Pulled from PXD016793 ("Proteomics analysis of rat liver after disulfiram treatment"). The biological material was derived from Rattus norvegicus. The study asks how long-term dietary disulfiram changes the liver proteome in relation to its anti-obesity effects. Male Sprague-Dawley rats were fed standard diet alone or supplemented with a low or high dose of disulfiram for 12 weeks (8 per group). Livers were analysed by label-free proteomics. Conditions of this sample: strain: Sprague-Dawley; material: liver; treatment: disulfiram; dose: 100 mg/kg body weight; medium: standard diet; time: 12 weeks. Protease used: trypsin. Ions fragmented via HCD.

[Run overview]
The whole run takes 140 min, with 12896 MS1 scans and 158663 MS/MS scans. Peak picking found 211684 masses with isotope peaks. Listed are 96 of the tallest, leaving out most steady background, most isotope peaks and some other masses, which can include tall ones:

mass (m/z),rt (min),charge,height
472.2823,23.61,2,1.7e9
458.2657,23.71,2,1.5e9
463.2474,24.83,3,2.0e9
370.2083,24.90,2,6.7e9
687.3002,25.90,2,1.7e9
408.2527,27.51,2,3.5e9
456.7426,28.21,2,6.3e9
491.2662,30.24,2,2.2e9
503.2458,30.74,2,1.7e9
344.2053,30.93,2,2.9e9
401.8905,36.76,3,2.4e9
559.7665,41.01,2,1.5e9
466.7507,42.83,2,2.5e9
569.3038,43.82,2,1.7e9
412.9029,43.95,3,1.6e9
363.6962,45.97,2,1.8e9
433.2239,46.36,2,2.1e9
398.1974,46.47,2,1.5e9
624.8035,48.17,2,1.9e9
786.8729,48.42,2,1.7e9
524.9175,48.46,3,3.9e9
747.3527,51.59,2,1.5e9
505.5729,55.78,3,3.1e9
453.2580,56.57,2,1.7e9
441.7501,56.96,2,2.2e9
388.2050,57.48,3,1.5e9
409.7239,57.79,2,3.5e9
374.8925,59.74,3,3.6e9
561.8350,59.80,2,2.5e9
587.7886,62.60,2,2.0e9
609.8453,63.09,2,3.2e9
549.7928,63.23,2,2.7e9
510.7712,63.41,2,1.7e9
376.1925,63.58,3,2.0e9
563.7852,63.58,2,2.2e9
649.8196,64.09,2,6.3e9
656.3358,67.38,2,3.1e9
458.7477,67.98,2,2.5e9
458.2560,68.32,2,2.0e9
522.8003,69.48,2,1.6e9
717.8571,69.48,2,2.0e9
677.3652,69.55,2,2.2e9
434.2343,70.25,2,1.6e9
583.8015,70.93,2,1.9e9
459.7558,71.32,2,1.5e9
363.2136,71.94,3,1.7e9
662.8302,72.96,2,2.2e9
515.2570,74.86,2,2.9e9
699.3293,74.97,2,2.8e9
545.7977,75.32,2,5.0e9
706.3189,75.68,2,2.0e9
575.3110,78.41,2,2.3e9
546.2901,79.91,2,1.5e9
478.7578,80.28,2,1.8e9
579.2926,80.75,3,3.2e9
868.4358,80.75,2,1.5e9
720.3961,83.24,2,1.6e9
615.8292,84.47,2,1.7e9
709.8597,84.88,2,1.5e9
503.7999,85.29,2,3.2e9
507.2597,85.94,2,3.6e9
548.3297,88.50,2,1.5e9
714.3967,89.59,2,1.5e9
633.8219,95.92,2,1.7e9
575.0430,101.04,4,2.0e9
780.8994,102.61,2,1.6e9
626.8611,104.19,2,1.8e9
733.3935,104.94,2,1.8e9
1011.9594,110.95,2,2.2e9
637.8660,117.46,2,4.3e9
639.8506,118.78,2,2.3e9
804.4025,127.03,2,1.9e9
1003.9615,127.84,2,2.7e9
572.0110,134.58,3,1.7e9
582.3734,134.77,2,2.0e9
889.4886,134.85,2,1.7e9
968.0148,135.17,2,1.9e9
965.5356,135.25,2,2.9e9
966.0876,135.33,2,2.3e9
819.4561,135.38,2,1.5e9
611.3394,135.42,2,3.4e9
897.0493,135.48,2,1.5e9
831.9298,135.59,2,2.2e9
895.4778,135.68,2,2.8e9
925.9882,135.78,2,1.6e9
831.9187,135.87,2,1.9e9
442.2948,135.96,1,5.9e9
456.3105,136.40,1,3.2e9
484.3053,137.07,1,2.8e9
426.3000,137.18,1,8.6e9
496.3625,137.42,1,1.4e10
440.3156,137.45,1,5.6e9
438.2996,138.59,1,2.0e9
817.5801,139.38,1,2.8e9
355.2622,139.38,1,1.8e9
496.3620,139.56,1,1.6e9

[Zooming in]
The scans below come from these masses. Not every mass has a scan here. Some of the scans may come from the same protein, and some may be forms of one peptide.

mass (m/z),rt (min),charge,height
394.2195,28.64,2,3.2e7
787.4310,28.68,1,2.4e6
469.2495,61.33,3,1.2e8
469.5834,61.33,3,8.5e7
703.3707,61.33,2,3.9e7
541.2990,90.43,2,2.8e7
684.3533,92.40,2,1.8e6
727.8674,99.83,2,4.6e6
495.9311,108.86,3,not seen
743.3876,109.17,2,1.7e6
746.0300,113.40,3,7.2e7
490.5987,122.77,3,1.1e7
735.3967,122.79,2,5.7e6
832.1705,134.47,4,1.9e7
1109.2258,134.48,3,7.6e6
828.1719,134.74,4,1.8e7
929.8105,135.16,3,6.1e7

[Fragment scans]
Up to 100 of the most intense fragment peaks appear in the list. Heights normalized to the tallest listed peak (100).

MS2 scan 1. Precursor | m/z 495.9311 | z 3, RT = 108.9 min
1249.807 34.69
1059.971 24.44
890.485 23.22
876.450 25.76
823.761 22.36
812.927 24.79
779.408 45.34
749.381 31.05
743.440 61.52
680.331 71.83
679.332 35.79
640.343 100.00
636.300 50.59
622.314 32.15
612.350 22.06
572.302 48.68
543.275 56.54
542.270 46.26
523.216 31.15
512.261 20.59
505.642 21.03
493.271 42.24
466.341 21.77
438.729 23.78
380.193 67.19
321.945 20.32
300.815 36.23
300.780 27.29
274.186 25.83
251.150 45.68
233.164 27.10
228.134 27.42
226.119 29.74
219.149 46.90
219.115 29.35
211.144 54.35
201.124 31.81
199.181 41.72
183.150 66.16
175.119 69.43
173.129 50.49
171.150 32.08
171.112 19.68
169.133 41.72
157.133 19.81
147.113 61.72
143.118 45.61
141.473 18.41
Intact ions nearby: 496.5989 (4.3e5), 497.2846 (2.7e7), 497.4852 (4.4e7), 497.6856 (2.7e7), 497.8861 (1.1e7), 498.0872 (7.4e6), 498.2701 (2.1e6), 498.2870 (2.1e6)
Leading candidate: IHELFPLLNM(ox)DK 0.99
Ion assignments:
147.113: y(1)
251.150: b(2)
380.193: b(3)
493.271: b(4)
523.216: y(4)
572.302: y(5)-64
612.350: a(5)
636.300: y(5)
640.343: b(5)
749.381: y(6)

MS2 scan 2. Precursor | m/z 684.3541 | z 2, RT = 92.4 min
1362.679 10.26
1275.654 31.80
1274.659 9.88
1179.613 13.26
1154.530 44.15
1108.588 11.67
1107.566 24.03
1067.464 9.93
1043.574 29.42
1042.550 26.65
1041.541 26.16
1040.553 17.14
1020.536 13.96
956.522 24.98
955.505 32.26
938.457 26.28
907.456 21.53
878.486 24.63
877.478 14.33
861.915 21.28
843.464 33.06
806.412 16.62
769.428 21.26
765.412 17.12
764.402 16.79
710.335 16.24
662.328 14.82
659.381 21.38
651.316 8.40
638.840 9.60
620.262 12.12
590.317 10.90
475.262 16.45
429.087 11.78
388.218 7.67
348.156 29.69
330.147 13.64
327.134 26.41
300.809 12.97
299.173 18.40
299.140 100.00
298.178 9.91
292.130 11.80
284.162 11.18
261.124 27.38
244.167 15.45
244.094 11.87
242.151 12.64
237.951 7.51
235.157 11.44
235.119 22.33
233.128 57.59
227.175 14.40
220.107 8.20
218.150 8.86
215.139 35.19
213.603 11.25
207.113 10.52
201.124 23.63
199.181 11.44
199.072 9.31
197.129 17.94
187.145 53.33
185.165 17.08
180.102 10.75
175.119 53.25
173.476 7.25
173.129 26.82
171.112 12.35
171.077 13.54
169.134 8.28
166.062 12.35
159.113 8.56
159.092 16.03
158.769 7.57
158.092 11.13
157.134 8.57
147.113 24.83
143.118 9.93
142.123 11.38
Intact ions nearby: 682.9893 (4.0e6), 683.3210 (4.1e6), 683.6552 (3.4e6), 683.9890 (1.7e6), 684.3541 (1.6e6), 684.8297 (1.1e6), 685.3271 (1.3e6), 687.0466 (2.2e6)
Leading candidate: PYSLTM(ox)ALATGAR 0.99
Ion assignments:
158.092: y(1)-17
175.119: y(1)
233.128: a(2)
261.124: b(2)
330.147: b(3)-18
348.156: b(3)
475.262: y(5)
659.381: y(7)
806.412: y(8)
843.464: y(9)-64
907.456: y(9)
1020.536: y(10)
1043.574: y(11)-64
1107.566: y(11)

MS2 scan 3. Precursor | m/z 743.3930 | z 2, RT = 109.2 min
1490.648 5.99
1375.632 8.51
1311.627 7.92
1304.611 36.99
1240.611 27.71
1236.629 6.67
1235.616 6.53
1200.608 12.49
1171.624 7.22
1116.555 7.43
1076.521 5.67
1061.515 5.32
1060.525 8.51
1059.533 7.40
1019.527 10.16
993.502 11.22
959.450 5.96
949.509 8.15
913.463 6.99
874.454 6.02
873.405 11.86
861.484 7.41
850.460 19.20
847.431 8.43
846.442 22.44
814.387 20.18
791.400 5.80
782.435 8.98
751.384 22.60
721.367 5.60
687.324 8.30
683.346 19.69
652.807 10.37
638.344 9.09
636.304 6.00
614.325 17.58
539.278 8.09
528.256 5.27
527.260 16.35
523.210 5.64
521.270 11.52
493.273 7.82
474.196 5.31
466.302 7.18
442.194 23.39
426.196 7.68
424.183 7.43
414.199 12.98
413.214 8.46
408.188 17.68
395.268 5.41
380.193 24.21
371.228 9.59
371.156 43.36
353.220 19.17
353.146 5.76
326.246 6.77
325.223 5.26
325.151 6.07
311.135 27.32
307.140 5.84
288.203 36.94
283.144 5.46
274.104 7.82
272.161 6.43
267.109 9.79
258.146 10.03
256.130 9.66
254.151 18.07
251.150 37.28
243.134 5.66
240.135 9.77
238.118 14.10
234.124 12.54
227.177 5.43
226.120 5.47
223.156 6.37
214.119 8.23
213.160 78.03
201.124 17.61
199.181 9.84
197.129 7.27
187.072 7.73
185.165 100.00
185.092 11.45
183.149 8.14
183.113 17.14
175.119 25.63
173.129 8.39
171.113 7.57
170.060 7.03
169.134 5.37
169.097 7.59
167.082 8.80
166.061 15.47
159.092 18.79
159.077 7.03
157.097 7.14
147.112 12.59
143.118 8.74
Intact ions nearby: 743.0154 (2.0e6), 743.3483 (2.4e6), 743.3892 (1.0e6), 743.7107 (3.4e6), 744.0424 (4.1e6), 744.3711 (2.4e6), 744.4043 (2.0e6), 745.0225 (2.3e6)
The same neutral mass as scan 1, at another charge and at about the same time. The peaks in common include that scan's b(2), b(3), b(4), y(1), y(4) and y(5).
Leading candidate: IHELFPLLNM(ox)DK 0.90
Ion assignments:
147.112: y(1)
223.156: a(2)
251.150: b(2)
380.193: b(3)
493.273: b(4)
523.210: y(4)
636.304: y(5)
782.435: y(7)-64
846.442: y(7)
993.502: y(8)
1171.624: y(10)-64
1235.616: y(10)
1236.629: y(10) M+1

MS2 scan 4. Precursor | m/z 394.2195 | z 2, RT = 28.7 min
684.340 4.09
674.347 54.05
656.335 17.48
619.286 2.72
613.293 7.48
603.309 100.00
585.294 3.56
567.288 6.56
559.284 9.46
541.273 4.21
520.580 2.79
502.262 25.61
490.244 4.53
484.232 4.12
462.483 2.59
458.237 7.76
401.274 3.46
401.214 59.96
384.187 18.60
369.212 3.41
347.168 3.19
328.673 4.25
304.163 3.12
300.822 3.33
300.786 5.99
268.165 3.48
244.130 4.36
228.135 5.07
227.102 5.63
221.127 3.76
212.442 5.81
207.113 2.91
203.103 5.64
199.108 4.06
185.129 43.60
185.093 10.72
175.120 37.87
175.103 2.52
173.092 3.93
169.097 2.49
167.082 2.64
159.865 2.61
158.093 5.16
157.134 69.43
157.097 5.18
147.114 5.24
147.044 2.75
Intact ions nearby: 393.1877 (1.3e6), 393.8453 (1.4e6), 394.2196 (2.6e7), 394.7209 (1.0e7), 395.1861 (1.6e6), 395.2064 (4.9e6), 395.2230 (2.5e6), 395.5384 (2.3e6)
Leading candidate: LATTPER 0.99
Ion assignments:
157.134: a(2)
158.093: y(1)-17
173.092: AT internal
175.120: y(1)
185.093: TT-18 internal
185.129: b(2)
199.108: TP internal
203.103: TT internal
227.102: PE internal
268.165: b(3)-18
304.163: y(2)
328.673: y(6)-18^2+
369.212: b(4)-18
384.187: y(3)-17
401.214: y(3)
502.262: y(4)
585.294: y(5)-18
603.309: y(5)
656.335: y(6)-18
674.347: y(6)

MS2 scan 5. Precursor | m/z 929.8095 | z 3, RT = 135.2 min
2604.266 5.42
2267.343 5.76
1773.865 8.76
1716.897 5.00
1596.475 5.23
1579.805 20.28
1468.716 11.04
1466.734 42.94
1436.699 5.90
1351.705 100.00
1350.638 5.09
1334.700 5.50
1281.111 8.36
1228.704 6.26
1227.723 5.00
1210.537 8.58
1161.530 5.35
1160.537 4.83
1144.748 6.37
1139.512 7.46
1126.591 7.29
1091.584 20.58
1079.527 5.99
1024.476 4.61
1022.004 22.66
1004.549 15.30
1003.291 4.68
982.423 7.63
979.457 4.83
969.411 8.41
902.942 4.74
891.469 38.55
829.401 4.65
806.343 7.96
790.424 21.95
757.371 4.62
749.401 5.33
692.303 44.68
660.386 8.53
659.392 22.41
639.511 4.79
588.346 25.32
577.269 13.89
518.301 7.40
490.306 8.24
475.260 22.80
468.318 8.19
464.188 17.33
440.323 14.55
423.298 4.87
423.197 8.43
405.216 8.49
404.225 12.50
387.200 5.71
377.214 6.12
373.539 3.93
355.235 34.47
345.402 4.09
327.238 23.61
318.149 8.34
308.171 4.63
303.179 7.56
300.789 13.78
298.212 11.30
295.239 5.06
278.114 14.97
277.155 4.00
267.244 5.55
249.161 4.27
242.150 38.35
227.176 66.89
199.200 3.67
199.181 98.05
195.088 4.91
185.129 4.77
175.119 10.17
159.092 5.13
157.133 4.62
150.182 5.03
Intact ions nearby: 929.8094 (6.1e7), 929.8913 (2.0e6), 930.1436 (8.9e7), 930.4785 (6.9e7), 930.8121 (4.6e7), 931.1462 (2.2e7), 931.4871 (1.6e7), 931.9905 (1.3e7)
Compared with scan 2, the neutral mass is about 1419.71 Da heavier. The peaks in common include that scan's y(1), y(5) and y(7).
Leading candidate: ILAGLYNPGDGHIDPYSLTMALATGAR 0.99
Ion assignments:
157.133: LA-28 internal
175.119: y(1)
185.129: LA internal
195.088: GH internal
199.181: a(2)
227.176: b(2)
242.150: LAG internal
249.161: LY-28 internal
277.155: LY internal
278.114: YN internal
298.212: b(3)
303.179: y(3)
308.171: GHI internal
327.238: a(4)
355.235: b(4)
387.200: y(4)-17
404.225: y(4)
405.216: AGLY internal
423.197: DGHI internal
440.323: a(5)
464.188: PGDGH internal
468.318: b(5)
475.260: y(5)
577.269: PGDGHI internal
588.346: y(6)
659.392: y(7)
790.424: y(8)
891.469: y(9)
1004.549: y(10)
1022.004: y(20)^2+
1091.584: y(11)
1160.537: y(22)^2+
1281.111: y(25)^2+
1334.700: y(13)-17
1351.705: y(13)
1436.699: b(14)
1466.734: y(14)
1579.805: y(15)
1716.897: y(16)
1773.865: y(17)

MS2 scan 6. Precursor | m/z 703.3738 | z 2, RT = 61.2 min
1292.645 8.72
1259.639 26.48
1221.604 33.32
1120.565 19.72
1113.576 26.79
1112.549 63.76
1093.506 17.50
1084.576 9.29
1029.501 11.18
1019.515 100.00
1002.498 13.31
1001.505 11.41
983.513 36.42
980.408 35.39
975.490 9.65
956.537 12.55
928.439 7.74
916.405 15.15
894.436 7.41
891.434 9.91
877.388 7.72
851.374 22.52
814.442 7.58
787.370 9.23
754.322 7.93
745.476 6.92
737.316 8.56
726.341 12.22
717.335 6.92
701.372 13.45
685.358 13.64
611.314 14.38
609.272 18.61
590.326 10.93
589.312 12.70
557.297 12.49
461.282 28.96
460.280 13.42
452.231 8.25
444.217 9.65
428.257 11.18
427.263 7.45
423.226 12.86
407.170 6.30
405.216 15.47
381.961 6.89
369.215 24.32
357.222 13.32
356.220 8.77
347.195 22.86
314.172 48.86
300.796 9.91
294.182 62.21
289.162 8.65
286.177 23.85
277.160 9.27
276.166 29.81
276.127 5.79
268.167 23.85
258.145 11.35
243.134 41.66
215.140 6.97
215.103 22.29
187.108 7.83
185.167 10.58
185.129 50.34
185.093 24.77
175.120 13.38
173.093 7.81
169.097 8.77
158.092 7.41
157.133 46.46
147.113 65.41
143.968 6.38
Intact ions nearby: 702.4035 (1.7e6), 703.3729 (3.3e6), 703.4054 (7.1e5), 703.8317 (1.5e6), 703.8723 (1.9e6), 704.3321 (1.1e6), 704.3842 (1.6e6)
Compared with scan 4, this peptide measures about 618.31 Da heavier. Recurring here: that scan's b(2). Moved by the same mass: scan 4's y(3) to 1019.515 (y(8) here), y(4) to 1120.565 (y(9) here), y(5) to 1221.604 (y(10) here), y(6) to 1292.645 (y(11) here).
Leading candidate: LATTPERVDEFK 0.90
Ion assignments:
147.113: y(1)
157.133: a(2)
173.093: AT internal
185.129: b(2)
187.108: VD-28 internal
215.103: VD internal
268.167: b(3)-18
286.177: b(3)
294.182: y(2)
369.215: b(4)-18
405.216: y(3)-18
423.226: y(3)
611.314: y(10)^2+
726.341: PERVDE internal
983.513: b(9)
1001.505: y(8)-18
1002.498: y(8)-17
1019.515: y(8)
1112.549: b(10)
1120.565: y(9)
1221.604: y(10)
1259.639: b(11)
1292.645: y(11)

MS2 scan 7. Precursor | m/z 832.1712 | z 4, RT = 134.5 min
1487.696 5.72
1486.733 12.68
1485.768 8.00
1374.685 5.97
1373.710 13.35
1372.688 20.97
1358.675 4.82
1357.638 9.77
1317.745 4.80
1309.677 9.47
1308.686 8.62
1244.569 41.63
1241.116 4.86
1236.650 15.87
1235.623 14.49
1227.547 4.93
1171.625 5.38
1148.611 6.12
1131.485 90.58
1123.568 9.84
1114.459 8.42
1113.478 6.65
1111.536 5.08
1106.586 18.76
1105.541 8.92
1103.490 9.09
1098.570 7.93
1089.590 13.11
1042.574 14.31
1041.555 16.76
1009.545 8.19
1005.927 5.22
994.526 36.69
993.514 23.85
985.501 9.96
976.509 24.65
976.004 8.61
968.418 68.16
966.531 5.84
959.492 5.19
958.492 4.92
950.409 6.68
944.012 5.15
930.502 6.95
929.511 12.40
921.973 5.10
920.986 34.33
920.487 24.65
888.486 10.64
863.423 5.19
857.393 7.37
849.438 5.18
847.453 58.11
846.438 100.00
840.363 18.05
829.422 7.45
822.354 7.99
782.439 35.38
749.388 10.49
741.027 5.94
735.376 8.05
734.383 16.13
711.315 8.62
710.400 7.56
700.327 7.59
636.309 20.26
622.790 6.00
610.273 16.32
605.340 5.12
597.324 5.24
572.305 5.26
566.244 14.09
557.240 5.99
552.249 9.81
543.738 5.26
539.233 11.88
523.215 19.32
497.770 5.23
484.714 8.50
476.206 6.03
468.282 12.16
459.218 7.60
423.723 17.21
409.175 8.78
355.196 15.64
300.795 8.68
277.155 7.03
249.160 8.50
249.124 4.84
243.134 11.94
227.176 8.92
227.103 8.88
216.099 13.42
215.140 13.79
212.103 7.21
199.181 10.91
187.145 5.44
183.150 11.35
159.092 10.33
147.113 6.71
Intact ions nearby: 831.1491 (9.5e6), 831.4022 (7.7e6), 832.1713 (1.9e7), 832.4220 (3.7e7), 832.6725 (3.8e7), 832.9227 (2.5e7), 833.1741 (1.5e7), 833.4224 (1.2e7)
Compared with scan 1, this peptide measures about 1839.88 Da heavier. The peaks in common include that scan's y(1), y(4), y(5) and y(6).
Leading candidate: TNWHATEQYIIEPEKIHELFPLLNM(ox)DK 0.99
Ion assignments:
147.113: y(1)
159.092: imm. W
199.181: II-28 internal
215.140: IE-28 internal
216.099: b(2)
227.103: EP internal
227.176: II internal
243.134: IE internal
249.160: YI-28 internal
277.155: YI internal
355.196: PEK internal
409.175: y(3)
423.723: y(7)^2+
459.218: y(4)-64
468.282: PEKI internal
476.206: b(8)-17^2+
484.714: b(8)^2+
523.215: y(4)
539.233: b(4)
557.240: b(9)-18^2+
566.244: b(9)^2+
572.305: y(5)-64
605.340: PEKIH internal
610.273: b(5)
622.790: b(10)^2+
636.309: y(5)
711.315: b(6)
734.383: y(12)-18^2+
749.388: y(6)
782.439: y(7)-64
822.354: b(7)-18
829.422: y(7)-17
840.363: b(7)
846.438: y(7)
888.486: y(15)-64^2+
920.487: y(15)^2+
920.986: y(15)^2+ M+1
929.511: y(8)-64
950.409: b(8)-18
968.418: b(8)
976.004: y(16)-18^2+
976.509: y(16)-17^2+
993.514: y(8)
1009.545: y(17)-64^2+
1041.555: y(17)^2+
1089.590: y(18)-17^2+
1103.490: a(9)
1106.586: y(9)
1113.478: b(9)-18
1114.459: b(9)-17
1131.485: b(9)
1227.547: b(10)-17
1235.623: y(10)
1244.569: b(10)
1308.686: y(11)-64
1357.638: b(11)
1358.675: y(22)^2+
1372.688: y(11)
1485.768: y(12)

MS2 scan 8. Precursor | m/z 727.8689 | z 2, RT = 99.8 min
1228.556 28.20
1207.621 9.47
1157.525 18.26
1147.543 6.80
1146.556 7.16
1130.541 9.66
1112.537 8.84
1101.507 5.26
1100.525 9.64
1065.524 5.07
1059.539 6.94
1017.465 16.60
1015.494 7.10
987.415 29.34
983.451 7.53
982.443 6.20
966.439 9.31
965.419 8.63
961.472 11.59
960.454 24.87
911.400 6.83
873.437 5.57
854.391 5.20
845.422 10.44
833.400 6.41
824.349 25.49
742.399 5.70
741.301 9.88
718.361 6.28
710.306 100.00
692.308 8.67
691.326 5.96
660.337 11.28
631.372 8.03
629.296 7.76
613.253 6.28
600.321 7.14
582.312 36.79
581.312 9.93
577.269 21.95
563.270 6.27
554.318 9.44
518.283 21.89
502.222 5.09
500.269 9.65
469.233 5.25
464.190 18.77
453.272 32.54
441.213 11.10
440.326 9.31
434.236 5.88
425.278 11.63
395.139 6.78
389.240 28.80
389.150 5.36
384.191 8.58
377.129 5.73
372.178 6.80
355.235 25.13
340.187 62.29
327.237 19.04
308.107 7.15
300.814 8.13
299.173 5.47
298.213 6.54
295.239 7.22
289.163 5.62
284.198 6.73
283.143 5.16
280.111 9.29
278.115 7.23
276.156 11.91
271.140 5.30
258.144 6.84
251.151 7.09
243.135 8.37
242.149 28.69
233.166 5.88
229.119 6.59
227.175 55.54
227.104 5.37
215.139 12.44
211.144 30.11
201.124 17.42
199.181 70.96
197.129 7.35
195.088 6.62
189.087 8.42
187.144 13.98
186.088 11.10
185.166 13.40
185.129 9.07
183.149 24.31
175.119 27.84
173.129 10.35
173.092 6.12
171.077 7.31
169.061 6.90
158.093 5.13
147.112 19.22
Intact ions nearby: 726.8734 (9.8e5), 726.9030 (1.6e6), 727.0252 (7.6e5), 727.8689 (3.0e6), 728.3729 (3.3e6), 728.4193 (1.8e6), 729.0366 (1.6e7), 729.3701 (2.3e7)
Against scan 5, the neutral mass is about 1332.68 Da lighter. Shared peaks include that scan's b(2), b(3) and b(4).
Leading candidate: ILAGLYNPGDGHID 0.99
Ion assignments:
199.181: a(2)
227.175: b(2)
229.119: y(2)-18
242.149: LAG internal
298.213: b(3)
327.237: a(4)
355.235: b(4)
384.191: y(3)
441.213: y(4)
464.190: PGDGH internal
577.269: PGDGHI internal
613.253: y(6)
631.372: b(6)
692.308: y(7)-18
710.306: y(7)
824.349: y(8)
987.415: y(9)
1157.525: y(11)
1228.556: y(12)

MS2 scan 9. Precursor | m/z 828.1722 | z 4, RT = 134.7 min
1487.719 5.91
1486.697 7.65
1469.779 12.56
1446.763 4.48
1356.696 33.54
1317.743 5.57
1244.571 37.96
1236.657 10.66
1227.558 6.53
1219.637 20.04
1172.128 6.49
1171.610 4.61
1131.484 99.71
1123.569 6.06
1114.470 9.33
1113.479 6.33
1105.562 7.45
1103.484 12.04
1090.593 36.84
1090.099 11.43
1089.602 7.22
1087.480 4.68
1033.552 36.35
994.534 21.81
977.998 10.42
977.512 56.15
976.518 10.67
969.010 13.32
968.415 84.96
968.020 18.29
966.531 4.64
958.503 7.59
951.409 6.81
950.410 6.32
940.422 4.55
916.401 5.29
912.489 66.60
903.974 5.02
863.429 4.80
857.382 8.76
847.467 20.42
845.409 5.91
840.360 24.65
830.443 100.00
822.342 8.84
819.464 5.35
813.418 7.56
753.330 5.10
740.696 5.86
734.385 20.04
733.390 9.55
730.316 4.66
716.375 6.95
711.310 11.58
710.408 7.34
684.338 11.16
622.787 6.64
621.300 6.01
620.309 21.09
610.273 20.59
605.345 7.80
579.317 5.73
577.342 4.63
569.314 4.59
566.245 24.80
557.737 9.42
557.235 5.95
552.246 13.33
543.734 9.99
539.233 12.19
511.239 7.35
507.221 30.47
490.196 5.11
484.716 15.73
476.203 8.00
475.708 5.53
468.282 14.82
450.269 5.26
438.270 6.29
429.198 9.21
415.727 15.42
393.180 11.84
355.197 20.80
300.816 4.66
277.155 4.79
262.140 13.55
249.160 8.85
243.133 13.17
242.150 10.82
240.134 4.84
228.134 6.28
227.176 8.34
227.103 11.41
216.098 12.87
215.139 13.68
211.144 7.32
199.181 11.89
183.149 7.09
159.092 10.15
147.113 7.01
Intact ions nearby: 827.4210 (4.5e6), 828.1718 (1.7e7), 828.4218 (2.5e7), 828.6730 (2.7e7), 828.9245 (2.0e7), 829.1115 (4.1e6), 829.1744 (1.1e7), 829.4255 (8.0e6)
Compared with scan 7, this peptide measures about 16.00 Da lighter. The peaks in common include that scan's b(7), b(8), b(8)^2+, b(9), b(9)^2+, b(10), b(10)^2+ and y(1). Shifted by that mass: scan 7's y(3) to 393.180, y(4) to 507.221, y(5) to 620.309, y(6) to 733.390, y(7) to 830.443.
Leading candidate: TNWHATEQYIIEPEKIHELFPLLNMDK 0.99
Ion assignments:
147.113: y(1)
159.092: imm. W
183.149: PL-28 internal
199.181: II-28 internal
211.144: PL internal
215.139: IE-28 internal
216.098: b(2)
227.103: EP internal
227.176: II internal
228.134: LN internal
243.133: IE internal
249.160: YI-28 internal
262.140: y(2)
277.155: YI internal
355.197: PEK internal
393.180: y(3)
415.727: y(7)^2+
438.270: PLLN internal
468.282: PEKI internal
475.708: b(8)-18^2+
476.203: b(8)-17^2+
484.716: b(8)^2+
490.196: y(4)-17
507.221: y(4)
511.239: a(4)
539.233: b(4)
557.235: b(9)-18^2+
557.737: b(9)-17^2+
566.245: b(9)^2+
569.314: PLLNM internal
610.273: b(5)
620.309: y(5)
622.787: b(10)^2+
684.338: PLLNMD internal
733.390: y(6)
734.385: PEKIHE internal
740.696: b(18)^3+
813.418: y(7)-17
830.443: y(7)
840.360: b(7)
903.974: y(15)-17^2+
912.489: y(15)^2+
940.422: a(8)
950.410: b(8)-18
951.409: b(8)-18 M+1
968.415: b(8)
977.512: y(8)
1033.552: y(17)^2+
1090.099: y(18)^2+
1090.593: y(9)
1103.484: a(9)
1113.479: b(9)-18
1131.484: b(9)
1219.637: y(10)
1244.571: b(10)
1356.696: y(11)
1469.779: y(12)
1486.697: b(12)

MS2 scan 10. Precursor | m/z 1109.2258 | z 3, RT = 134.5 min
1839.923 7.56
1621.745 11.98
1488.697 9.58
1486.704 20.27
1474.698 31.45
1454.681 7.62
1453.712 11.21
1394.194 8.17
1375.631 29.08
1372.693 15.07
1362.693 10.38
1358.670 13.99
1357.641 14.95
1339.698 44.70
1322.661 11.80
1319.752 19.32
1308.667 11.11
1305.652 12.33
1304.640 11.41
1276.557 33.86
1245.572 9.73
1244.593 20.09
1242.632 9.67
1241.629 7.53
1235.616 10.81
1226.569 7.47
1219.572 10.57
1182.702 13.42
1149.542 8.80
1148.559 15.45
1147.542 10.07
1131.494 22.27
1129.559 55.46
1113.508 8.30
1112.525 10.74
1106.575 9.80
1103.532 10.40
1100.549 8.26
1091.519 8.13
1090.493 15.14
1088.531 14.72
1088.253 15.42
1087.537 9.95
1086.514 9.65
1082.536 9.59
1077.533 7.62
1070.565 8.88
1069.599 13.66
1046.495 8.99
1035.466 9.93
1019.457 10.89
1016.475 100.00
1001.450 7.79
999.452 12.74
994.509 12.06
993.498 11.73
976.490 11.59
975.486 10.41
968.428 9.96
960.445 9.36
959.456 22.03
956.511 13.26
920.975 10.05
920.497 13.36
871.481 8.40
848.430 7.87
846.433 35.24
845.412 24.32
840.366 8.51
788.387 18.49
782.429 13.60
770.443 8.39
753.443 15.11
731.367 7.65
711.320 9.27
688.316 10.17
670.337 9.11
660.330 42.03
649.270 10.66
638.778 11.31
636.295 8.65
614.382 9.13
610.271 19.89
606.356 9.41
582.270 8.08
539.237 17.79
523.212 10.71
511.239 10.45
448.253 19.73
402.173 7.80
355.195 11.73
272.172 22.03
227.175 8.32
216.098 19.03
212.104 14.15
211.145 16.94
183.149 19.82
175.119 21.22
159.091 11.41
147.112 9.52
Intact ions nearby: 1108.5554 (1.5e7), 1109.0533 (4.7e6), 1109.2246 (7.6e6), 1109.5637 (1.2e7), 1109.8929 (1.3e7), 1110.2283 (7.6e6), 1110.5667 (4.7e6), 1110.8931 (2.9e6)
The same neutral mass as scan 7, in a different charge state and at about the same time. Shared peaks include scan 7's y(4), y(5), y(7), y(8), y(9), y(10), y(11) and y(15)^2+.
Leading candidate: TNWHATEQYIIEPEKIHELFPLLNM(ox)DK 0.99
Ion assignments:
147.112: y(1)
159.091: imm. W
216.098: b(2)
355.195: PEK internal
402.173: b(3)
511.239: a(4)
523.212: y(4)
539.237: b(4)
610.271: b(5)
636.295: y(5)
670.337: b(11)-18^2+
711.320: b(6)
731.367: y(6)-18
840.366: b(7)
846.433: y(7)
920.497: y(15)^2+
968.428: b(8)
975.486: y(8)-18
976.490: y(8)-17
993.498: y(8)
994.509: y(8) M+1
1103.532: precursor-17^3+
1106.575: y(9)
1131.494: b(9)
1226.569: b(10)-18
1235.616: y(10)
1244.593: b(10)
1357.641: b(11)
1372.693: y(11)
1394.194: y(23)^2+
1486.704: b(12)

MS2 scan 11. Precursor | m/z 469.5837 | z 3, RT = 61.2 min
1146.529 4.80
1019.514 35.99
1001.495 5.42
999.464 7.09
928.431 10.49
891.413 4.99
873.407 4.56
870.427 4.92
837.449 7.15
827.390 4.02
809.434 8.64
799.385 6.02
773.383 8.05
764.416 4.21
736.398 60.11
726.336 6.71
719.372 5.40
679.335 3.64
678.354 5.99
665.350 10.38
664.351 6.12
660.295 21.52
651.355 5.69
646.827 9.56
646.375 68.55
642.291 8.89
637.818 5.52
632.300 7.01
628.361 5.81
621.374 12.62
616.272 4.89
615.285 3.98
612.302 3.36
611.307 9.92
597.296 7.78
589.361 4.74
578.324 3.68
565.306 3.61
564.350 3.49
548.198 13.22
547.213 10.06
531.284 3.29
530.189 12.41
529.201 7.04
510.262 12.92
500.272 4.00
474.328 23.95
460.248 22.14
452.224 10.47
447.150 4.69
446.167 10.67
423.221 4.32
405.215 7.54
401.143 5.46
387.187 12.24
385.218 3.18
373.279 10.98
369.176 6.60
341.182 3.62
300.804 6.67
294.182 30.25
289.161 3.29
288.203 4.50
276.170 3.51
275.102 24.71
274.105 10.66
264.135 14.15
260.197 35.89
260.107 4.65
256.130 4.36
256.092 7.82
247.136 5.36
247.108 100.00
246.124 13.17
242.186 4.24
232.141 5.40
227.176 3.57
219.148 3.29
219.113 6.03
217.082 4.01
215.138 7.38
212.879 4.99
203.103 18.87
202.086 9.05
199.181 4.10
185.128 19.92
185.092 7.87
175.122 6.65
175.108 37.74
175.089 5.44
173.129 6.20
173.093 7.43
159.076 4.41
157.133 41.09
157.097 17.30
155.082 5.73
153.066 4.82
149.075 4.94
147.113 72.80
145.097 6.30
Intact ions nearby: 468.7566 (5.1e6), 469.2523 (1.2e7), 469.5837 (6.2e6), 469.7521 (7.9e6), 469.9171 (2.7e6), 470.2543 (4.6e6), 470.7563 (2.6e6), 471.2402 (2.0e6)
Leading candidate: LATTPERVDEFK via the M+1 peak 0.99
Ion assignments:
147.113: y(1)
157.133: a(2)
185.128: b(2)
276.170: y(2)-18
294.182: y(2)
385.218: b(7)^2+
405.215: y(3)-18
423.221: y(3)
510.262: y(8)^2+
597.296: PERVD internal
611.307: y(10)^2+
637.818: y(11)-18^2+
646.827: y(11)^2+
1001.495: y(8)-18
1019.514: y(8)

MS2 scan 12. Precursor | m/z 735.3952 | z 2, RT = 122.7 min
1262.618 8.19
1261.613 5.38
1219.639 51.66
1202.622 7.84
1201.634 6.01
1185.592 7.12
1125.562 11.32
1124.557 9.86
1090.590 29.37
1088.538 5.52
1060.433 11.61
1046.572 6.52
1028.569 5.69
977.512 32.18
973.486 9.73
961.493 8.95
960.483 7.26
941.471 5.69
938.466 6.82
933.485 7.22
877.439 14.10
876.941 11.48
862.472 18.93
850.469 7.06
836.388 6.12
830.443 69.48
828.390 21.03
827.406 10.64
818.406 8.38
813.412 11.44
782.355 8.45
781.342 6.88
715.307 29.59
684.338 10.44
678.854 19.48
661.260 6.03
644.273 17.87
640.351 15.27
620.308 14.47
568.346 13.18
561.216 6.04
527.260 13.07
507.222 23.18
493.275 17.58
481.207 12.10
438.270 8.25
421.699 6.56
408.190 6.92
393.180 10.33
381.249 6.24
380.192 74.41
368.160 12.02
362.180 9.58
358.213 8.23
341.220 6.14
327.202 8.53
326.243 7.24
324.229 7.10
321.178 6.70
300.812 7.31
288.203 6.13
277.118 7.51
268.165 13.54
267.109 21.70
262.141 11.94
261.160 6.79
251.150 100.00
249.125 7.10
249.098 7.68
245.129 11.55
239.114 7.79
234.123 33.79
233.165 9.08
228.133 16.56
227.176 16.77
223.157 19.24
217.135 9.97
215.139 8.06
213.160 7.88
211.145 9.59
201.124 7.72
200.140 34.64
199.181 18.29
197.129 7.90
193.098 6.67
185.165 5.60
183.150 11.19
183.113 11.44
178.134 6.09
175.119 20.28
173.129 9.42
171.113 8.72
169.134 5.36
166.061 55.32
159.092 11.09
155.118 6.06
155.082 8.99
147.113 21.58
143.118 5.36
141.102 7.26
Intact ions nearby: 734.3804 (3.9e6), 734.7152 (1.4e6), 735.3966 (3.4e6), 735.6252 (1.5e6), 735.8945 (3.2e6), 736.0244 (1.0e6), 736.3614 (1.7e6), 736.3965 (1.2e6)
Relative to scan 3, this peptide measures about 16.00 Da lighter. The peaks in common include that scan's b(2), b(3), b(4) and y(1). Moved by the same mass: scan 3's y(4) to 507.222, y(5) to 620.308, y(7) to 830.443, y(8) to 977.512, y(10) to 1219.639.
Leading candidate: IHELFPLLNMDK 0.99
Ion assignments:
147.113: y(1)
223.157: a(2)
251.150: b(2)
262.141: y(2)
324.229: PLL internal
341.220: LLN internal
358.213: LFP internal
362.180: b(3)-18
380.192: b(3)
393.180: y(3)
438.270: PLLN internal
493.275: b(4)
507.222: y(4)
527.260: HELF internal
620.308: y(5)
640.351: b(5)
678.854: y(11)^2+
684.338: PLLNMD internal
813.412: y(7)-17
830.443: y(7)
960.483: y(8)-17
977.512: y(8)
1090.590: y(9)
1201.634: y(10)-18
1202.622: y(10)-17
1219.639: y(10)

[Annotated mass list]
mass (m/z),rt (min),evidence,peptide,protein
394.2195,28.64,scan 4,LATTPER,Dmgdh
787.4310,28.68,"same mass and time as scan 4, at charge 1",LATTPER,Dmgdh
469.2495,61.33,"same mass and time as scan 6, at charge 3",LATTPERVDEFK,Dmgdh
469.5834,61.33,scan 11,LATTPERVDEFK via the M+1 peak,Dmgdh
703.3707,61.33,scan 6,LATTPERVDEFK,Dmgdh
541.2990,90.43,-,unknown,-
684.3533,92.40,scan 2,PYSLTM(ox)ALATGAR,Dmgdh
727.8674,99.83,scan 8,ILAGLYNPGDGHID,Dmgdh
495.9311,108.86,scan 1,IHELFPLLNM(ox)DK,Dmgdh
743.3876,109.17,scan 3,IHELFPLLNM(ox)DK,Dmgdh
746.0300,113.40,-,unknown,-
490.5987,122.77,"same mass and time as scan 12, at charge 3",IHELFPLLNMDK,Dmgdh
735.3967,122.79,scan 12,IHELFPLLNMDK,Dmgdh
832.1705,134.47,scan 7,TNWHATEQYIIEPEKIHELFPLLNM(ox)DK,Dmgdh
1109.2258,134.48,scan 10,TNWHATEQYIIEPEKIHELFPLLNM(ox)DK,Dmgdh
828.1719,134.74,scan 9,TNWHATEQYIIEPEKIHELFPLLNMDK,Dmgdh
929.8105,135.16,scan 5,ILAGLYNPGDGHIDPYSLTMALATGAR,Dmgdh

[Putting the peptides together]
- Scans 1, 2, 3, 4, 5, 6, 7, 8, 9, 10, 11 and 12: 7 peptides of Dimethylglycine dehydrogenase, mitochondrial (Dmgdh, Q63342). These scans cover residues 130-141 and 147-200 of its 857 residues.